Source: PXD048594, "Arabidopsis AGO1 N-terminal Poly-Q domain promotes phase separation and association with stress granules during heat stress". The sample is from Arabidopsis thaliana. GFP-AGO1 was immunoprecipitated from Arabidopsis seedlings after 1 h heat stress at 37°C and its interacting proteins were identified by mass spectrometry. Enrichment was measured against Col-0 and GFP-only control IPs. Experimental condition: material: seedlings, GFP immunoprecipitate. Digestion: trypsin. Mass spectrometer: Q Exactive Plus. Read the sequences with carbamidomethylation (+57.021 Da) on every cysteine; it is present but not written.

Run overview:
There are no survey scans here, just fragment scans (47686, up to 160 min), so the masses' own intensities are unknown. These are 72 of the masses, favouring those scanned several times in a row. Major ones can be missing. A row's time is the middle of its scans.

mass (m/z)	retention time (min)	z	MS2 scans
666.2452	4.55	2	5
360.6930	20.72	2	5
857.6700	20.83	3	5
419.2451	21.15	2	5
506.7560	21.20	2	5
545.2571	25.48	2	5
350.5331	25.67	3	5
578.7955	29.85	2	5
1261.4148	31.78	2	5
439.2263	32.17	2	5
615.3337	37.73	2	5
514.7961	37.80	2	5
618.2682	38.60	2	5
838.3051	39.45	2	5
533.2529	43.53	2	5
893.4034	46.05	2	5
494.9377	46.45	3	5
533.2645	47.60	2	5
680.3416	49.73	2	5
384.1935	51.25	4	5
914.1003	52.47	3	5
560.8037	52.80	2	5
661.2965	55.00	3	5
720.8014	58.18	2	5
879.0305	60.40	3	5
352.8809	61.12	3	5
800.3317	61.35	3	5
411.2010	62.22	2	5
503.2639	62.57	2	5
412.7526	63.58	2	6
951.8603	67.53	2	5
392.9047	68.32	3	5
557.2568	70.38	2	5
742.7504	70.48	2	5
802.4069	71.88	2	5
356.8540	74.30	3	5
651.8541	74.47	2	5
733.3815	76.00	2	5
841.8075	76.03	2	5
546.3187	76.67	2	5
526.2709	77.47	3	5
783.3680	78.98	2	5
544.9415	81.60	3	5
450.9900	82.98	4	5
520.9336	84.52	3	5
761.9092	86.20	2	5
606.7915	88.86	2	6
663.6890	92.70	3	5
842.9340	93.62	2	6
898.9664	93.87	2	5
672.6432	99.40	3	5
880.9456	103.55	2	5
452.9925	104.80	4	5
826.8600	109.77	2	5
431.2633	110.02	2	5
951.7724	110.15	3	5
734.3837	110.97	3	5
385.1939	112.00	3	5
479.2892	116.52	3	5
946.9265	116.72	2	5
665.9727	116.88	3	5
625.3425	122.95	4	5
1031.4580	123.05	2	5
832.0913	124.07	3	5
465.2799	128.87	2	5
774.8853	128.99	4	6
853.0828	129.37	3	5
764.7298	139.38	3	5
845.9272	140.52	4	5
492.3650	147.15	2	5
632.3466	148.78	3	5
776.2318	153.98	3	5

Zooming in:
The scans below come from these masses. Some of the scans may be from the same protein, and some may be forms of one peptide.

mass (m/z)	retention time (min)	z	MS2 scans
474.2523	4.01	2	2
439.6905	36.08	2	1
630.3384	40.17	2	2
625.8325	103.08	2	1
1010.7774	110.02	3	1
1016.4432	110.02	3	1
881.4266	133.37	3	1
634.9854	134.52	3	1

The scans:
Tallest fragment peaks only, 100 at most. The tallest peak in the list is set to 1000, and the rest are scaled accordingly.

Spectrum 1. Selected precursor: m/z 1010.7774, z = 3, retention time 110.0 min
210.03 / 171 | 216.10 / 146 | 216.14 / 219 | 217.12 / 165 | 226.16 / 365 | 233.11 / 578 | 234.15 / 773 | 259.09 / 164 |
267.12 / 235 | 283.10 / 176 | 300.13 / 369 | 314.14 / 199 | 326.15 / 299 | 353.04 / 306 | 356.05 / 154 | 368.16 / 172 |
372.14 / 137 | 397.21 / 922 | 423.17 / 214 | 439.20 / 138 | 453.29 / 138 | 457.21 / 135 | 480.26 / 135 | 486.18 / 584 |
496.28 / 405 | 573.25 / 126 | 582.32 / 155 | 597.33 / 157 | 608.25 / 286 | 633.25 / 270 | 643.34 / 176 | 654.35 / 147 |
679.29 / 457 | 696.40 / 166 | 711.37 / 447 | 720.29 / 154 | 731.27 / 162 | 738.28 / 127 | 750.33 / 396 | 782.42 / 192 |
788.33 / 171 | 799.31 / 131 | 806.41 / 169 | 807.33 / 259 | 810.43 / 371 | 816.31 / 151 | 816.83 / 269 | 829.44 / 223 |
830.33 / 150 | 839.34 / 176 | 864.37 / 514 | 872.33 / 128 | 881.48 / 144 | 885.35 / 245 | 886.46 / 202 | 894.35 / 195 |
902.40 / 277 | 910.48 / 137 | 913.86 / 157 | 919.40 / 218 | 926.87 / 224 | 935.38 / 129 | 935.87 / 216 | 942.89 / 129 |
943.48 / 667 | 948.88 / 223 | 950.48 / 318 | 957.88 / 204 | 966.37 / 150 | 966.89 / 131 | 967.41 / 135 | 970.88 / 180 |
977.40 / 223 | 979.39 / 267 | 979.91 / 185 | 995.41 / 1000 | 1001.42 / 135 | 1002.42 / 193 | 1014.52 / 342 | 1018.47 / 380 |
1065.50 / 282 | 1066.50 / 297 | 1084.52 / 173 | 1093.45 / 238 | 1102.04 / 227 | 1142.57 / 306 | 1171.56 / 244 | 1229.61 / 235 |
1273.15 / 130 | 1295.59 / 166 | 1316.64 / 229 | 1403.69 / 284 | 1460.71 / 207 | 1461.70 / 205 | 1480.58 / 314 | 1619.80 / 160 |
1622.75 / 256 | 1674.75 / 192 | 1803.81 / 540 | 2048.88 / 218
Peaks accounted for:
mz,ion
995.41,b11
943.48,y9
486.18,internal-PTDGD
233.11,y2
864.37,b10
679.29,b7
750.33,b8
1018.47,y21^2
1014.52,y10
1480.58,b16
1142.57,y12
608.25,b6
1403.69,y15
267.12,a2
1229.61,y13
1316.64,y14
829.44,y7
977.40,b11-H2O
919.40,y19^2
423.17,b3
886.46,y8
314.14,internal-PTD
696.40,internal-PKIEEV
1295.59,y29-H2O^2
597.33,internal-PKIEE
216.10,internal-SGA
Suggested sequence: MYQGGAAAGGMPTDGDFSSSGAAGGPKIEEVD (99%)

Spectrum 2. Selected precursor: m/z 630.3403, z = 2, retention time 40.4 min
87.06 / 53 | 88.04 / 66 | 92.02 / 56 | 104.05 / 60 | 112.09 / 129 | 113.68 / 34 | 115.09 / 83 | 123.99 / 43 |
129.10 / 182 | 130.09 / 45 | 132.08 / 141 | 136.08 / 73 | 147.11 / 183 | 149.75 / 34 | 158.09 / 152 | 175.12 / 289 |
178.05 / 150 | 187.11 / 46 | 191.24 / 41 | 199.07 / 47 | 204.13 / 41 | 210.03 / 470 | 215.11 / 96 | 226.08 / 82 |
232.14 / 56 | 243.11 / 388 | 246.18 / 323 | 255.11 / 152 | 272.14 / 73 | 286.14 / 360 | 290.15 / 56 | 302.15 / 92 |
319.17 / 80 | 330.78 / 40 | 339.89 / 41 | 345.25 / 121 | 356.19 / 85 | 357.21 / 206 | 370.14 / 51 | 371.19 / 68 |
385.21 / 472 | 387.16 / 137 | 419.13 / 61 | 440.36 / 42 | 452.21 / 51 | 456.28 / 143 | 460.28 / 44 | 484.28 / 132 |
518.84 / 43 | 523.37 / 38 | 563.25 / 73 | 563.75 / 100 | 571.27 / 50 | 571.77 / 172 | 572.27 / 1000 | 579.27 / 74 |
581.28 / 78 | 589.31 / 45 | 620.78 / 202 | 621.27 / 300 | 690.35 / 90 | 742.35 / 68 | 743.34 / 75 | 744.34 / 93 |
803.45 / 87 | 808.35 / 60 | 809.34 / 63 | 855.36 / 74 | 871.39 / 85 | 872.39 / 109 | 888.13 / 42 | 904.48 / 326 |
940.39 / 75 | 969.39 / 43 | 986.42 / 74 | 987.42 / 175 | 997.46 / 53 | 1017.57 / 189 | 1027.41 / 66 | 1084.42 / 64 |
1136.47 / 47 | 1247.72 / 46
Peaks accounted for:
mz,ion
243.11,b2
904.48,y8
175.12,y1
1017.57,y9
158.09,y1-NH3
456.28,internal-QITI
112.09,imm(R-NH3)
215.11,a2
690.35,y6
803.45,y7
356.19,b3
226.08,b2-NH3
88.04,imm(D)
232.14,y2
87.06,a1
589.31,y5
Suggested sequence: NQITITNDKGR (99%)

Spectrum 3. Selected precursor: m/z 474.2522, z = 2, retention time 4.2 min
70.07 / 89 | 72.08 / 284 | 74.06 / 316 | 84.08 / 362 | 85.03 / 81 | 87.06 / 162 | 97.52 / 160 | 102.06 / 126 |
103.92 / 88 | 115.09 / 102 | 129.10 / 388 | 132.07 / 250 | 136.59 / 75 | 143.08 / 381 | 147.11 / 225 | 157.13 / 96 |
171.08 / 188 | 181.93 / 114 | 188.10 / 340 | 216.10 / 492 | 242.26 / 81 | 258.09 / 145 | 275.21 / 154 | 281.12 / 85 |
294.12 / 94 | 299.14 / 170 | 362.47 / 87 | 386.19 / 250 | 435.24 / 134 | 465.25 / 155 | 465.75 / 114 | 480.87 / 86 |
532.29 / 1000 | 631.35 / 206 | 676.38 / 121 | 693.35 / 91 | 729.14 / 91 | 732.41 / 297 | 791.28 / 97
Peaks accounted for:
mz,ion
532.29,y4
216.10,b2
129.10,y1-H2O
84.08,imm(K-NH3)
188.10,a2
74.06,imm(T)
732.41,y6
72.08,imm(V)
386.19,internal-PCK
147.11,y1
631.35,y5
299.14,b3-H2O
87.06,a1
465.25,prec-H2O^2
275.21,y2
258.09,internal-PC
435.24,y3
465.75,prec-NH3^2
70.07,imm(P)
Suggested sequence: NTTVPCKK (99%)

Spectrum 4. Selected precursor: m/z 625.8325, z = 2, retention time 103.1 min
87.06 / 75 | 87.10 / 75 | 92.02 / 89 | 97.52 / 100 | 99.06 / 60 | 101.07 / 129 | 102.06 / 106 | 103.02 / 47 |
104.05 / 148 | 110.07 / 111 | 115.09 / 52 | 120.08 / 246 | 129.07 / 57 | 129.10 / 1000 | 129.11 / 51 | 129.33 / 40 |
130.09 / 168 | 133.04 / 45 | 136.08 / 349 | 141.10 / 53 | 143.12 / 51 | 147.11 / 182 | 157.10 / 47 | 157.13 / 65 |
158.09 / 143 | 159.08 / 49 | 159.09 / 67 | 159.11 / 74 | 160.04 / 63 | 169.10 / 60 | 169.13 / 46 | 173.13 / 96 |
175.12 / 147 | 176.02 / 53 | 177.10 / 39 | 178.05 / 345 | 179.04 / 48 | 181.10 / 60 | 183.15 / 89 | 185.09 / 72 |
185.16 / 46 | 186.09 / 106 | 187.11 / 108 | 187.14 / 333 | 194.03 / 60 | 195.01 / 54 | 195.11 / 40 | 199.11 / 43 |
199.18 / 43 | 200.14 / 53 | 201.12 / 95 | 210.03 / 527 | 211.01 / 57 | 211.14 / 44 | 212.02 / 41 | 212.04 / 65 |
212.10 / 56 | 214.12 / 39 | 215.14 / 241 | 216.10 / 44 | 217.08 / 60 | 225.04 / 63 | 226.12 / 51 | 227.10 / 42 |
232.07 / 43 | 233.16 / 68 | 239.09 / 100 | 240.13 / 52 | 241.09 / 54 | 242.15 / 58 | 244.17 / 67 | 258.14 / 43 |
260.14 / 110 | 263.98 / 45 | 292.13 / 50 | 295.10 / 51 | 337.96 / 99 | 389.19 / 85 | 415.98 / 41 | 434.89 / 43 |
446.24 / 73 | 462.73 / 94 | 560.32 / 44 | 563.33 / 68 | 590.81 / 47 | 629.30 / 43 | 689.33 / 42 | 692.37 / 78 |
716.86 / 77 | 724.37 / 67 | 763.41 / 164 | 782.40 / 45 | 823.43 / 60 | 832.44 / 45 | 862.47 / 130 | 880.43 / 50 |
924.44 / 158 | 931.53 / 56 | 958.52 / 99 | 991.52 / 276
Peaks accounted for:
mz,ion
991.52,y9
120.08,imm(F)
763.41,y7
104.05,imm(M)
175.12,y1
158.09,y1-NH3
862.47,y8
260.14,b2
102.06,imm(E)
389.19,b3
692.37,y6
563.33,y5
129.11,imm(R)
Suggested sequence: MKEVAEAFLGR (99%)

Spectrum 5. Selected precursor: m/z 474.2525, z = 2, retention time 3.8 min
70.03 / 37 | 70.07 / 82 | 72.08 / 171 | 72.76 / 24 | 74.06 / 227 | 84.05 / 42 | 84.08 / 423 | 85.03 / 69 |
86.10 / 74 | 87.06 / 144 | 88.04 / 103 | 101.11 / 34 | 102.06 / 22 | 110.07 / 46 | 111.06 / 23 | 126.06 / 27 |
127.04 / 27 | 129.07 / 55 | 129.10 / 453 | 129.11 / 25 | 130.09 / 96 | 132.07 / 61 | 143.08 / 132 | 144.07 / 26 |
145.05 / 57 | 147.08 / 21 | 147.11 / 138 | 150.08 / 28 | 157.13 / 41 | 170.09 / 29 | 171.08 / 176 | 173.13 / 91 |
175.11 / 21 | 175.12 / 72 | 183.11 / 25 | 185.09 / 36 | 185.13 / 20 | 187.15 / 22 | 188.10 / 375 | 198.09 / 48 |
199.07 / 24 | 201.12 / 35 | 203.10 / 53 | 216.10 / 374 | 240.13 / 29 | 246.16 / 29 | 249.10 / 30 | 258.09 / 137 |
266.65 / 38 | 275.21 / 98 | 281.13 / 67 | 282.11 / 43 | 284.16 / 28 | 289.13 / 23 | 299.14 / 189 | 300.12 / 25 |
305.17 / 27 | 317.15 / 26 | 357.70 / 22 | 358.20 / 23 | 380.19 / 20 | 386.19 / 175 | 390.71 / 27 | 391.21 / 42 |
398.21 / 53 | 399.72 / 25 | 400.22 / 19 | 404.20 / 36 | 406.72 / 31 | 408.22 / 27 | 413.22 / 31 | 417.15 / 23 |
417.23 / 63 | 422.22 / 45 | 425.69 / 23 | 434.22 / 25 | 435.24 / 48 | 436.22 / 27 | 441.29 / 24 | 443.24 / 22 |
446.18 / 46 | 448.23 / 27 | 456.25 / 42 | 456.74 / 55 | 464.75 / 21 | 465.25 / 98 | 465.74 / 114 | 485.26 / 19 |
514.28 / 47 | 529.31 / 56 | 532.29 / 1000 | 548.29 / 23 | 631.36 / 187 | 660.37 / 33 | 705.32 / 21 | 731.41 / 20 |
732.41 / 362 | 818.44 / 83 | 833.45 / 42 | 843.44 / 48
Same precursor as scan 3 and at about the same time. Shared peaks include that scan's b2, y1, y2, y3, y4, y5 and y6.
Peaks accounted for:
mz,ion
532.29,y4
129.10,y1-H2O
84.08,imm(K-NH3)
188.10,a2
216.10,b2
732.41,y6
74.06,imm(T)
299.14,b3-H2O
631.36,y5
386.19,internal-PCK
72.08,imm(V)
87.06,a1
147.11,y1
258.09,internal-PC
465.74,prec-NH3^2
465.25,prec-H2O^2
275.21,y2
130.09,y1-NH3
173.13,internal-TV-CO
70.07,imm(P)
417.23,y7^2
203.10,internal-TT
398.21,b4-H2O
198.09,b2-H2O
435.24,y3
514.28,y4-H2O
833.45,y7
266.65,y4^2
185.09,internal-TT-H2O
201.12,internal-TV
101.11,imm(K)
408.22,y7-H2O^2
317.15,b3
183.11,internal-TV-H2O
300.12,b3-NH3
199.07,b2-NH3
289.13,internal-CK
357.70,y6-H2O^2
175.11,internal-TT-CO
Suggested sequence: NTTVPCKK (99%)

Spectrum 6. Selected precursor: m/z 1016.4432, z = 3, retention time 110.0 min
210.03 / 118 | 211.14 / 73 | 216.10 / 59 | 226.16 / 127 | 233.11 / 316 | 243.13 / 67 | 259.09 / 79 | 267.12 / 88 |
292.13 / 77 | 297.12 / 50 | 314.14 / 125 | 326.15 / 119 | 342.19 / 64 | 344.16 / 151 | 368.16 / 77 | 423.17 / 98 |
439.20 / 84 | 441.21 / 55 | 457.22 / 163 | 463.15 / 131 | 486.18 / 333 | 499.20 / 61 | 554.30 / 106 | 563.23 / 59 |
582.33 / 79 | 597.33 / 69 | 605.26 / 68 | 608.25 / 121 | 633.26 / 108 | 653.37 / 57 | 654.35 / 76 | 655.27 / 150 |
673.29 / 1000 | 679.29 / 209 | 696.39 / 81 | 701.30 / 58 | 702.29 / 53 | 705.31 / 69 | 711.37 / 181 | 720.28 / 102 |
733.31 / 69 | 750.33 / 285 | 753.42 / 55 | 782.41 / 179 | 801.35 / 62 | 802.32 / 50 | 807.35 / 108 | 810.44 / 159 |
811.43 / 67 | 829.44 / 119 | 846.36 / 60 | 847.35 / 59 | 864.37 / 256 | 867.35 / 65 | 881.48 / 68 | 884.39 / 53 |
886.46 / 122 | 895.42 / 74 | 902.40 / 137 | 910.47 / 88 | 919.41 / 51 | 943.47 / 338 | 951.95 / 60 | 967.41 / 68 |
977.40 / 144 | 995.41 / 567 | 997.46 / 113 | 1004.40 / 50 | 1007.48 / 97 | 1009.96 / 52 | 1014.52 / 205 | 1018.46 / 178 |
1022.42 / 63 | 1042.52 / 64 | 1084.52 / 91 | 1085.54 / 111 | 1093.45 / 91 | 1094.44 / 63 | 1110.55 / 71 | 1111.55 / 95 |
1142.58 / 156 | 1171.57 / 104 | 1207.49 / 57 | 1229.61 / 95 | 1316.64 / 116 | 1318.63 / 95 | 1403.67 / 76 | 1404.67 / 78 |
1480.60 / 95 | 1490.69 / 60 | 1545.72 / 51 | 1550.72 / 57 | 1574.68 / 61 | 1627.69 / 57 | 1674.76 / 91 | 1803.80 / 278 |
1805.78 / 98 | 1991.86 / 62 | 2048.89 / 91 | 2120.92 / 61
Peaks accounted for:
mz,ion
995.41,b11
943.47,y9
233.11,y2
750.33,b8
864.37,b10
679.29,b7
1014.52,y10
1142.58,y12
977.40,b11-H2O
886.46,y8
608.25,b6
829.44,y7
1316.64,y14
1085.54,y11
807.35,b9
423.17,b3
1229.61,y13
267.12,a2
696.39,internal-PKIEEV
1404.67,y15 iso1
1403.67,y15
597.33,internal-PKIEE
967.41,a11
846.36,b10-H2O
847.35,b10-NH3
216.10,internal-SGA
1550.72,y16
919.41,y19^2
Suggested sequence: MYQGGAAAGGMP[Oxidation]TDGDFSSSGAAGGPKIEEVD at M+1 (75%); or MYQGGAAAGGM[Oxidation]PTDGDFSSSGAAGGPKIEEVD at M+1 (25%)

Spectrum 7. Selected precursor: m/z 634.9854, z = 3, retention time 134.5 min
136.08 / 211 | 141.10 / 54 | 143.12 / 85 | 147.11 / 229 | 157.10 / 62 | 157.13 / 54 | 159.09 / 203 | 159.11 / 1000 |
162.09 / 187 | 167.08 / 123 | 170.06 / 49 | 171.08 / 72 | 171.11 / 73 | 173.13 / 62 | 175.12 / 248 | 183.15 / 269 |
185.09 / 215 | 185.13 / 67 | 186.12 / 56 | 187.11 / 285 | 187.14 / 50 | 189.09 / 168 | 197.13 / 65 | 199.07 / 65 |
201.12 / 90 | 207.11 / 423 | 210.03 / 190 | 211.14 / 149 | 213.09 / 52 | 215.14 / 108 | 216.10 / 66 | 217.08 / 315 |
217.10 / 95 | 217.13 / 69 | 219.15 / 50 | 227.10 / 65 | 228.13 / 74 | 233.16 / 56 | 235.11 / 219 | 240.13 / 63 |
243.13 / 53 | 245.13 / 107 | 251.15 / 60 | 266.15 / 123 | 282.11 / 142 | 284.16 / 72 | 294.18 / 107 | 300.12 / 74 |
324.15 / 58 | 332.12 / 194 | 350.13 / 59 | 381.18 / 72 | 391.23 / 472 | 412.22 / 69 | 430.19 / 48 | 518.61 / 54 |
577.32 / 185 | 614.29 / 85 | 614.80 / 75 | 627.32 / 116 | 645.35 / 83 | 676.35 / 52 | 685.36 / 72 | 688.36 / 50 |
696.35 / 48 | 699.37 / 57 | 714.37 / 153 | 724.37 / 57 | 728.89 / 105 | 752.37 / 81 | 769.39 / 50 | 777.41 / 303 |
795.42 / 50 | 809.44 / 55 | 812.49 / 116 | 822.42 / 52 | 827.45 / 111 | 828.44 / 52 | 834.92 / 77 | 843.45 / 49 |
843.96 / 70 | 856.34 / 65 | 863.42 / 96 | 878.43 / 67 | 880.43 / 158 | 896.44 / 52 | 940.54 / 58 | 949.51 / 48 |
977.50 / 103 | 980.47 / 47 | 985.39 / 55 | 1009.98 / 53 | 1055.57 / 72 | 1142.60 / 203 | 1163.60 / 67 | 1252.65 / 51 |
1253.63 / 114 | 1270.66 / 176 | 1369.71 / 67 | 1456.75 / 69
Peaks accounted for:
mz,ion
391.23,y3
207.11,a2
777.41,y13^2
147.11,y1
235.11,b2
159.09,imm(W)
1142.60,y9
332.12,b3-H2O
577.32,y4
1270.66,y10
714.37,y5
282.11,internal-SDP-H2O
266.15,internal-PSV-H2O
627.32,y10-NH3^2
1253.63,y10-NH3
827.45,y6
294.18,y2
728.89,y12^2
217.10,b2-H2O
834.92,y14^2
300.12,internal-SDP
284.16,internal-PSV
1055.57,y8
685.36,y11^2
1456.75,y12
412.22,internal-PSVQ
878.43,y15^2
1369.71,y11
350.13,b3
940.54,y7
518.61,y13^3
1252.65,y10-H2O
430.19,internal-VQSD
Suggested sequence: FSDPSVQSDILHWPFK (99%)

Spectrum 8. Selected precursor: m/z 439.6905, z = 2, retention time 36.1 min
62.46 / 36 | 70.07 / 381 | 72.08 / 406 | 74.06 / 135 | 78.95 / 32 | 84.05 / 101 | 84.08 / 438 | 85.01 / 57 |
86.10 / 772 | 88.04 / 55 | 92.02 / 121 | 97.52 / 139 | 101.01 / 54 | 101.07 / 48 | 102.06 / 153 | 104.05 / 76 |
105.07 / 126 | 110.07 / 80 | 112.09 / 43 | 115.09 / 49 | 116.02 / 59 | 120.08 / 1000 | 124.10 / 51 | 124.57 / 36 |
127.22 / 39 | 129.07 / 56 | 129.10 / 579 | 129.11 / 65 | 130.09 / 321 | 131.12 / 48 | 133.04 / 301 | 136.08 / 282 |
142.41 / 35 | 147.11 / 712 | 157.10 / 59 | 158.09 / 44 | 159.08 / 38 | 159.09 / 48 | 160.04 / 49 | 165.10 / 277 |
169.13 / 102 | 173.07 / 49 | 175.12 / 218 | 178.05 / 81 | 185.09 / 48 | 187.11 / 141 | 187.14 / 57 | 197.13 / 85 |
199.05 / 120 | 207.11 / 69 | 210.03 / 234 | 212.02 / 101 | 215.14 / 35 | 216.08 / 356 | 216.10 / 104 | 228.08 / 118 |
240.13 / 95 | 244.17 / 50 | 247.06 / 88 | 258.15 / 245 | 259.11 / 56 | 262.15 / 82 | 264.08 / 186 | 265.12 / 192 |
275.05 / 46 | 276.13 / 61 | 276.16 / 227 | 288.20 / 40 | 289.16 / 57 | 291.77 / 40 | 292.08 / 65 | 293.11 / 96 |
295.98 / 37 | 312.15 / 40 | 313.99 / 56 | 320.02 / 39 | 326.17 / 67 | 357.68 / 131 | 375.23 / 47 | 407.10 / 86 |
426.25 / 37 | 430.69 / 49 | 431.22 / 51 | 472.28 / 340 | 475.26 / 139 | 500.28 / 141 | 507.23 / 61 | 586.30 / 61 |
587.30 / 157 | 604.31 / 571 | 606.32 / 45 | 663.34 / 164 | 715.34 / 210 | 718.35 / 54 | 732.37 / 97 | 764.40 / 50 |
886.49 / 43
Peaks accounted for:
mz,ion
147.11,y1
129.10,y1-H2O
84.08,imm(K-NH3)
72.08,imm(V)
70.07,imm(P)
472.28,y4
130.09,y1-NH3
133.04,a1
258.15,y2-H2O
276.16,y2
264.08,a2
587.30,y5
102.06,imm(E)
84.05,imm(E-H2O)
407.10,b3
104.05,imm(M)
326.17,internal-PVE
292.08,b2
88.04,imm(D)
718.35,y6
430.69,prec-H2O^2
375.23,y3
312.15,internal-DPV
Suggested sequence: CMDPVEK (99%)

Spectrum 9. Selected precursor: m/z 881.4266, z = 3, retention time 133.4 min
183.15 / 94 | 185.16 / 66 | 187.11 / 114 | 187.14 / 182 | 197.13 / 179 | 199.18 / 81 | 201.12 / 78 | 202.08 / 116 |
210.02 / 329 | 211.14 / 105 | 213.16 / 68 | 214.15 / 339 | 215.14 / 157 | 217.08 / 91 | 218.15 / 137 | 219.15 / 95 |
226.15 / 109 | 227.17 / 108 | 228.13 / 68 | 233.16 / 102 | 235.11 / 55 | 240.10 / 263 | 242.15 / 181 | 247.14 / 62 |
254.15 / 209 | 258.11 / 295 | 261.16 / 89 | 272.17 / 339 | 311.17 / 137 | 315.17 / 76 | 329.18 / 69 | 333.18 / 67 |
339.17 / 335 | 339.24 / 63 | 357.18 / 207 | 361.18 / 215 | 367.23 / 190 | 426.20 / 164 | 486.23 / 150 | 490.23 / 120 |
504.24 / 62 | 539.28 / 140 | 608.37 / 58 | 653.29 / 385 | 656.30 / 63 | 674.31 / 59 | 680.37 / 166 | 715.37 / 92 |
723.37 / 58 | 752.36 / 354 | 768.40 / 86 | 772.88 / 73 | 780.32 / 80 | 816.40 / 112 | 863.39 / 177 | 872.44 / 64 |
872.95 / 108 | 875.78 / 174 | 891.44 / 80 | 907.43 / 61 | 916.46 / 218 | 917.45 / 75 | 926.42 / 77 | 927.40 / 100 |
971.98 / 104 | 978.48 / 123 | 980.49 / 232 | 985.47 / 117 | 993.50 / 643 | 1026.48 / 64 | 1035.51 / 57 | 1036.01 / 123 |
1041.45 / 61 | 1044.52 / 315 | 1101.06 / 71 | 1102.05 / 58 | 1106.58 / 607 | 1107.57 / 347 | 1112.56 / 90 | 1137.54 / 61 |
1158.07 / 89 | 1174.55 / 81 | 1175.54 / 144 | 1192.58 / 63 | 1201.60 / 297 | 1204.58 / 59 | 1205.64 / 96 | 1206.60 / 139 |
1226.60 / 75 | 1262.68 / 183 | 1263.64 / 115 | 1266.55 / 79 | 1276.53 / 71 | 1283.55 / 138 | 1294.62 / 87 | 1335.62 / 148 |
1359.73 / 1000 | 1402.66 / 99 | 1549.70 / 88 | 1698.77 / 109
Peaks accounted for:
mz,ion
1359.73,y12
993.50,y8
1106.58,y9
653.29,y5
752.36,y6
339.17,b3-H2O
258.11,b2
240.10,b2-H2O
361.18,y3
254.15,internal-PGV
357.18,b3
367.23,internal-PGVL
1262.68,y11
863.39,y7-NH3
680.37,y12^2
486.23,b4-H2O
1283.55,b11
490.23,y4
1205.64,y10
926.42,b8
329.18,a3
504.24,b4
1041.45,b9
674.31,b6-H2O
Suggested sequence: EQVFSTYADNQPGVLIQVYEGER (99%)

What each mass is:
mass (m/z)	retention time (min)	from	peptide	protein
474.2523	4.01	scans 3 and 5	NTTVPCKK	HSP70-5
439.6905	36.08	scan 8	CMDPVEK	HSP70-5
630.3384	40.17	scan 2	NQITITNDKGR	HSP70-5
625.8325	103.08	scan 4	MKEVAEAFLGR	HSP70-5
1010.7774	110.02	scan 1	MYQGGAAAGGMPTDGDFSSSGAAGGPKIEEVD	HSP70-5
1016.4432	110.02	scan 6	MYQGGAAAGGMP[Oxidation]TDGDFSSSGAAGGPKIEEVD at M+1 (site uncertain)	HSP70-5
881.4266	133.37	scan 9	EQVFSTYADNQPGVLIQVYEGER	HSP70-5
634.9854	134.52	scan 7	FSDPSVQSDILHWPFK	HSP70-5

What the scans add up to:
- Scans 1, 2, 3, 4, 5, 6, 7, 8 and 9: 7 peptides of Heat shock 70 kDa protein 5 (HSP70-5, Q9S9N1). These scans cover residues 80-95, 130-140, 318-324, 422-452, 504-514 and 615-646 of its 646 residues.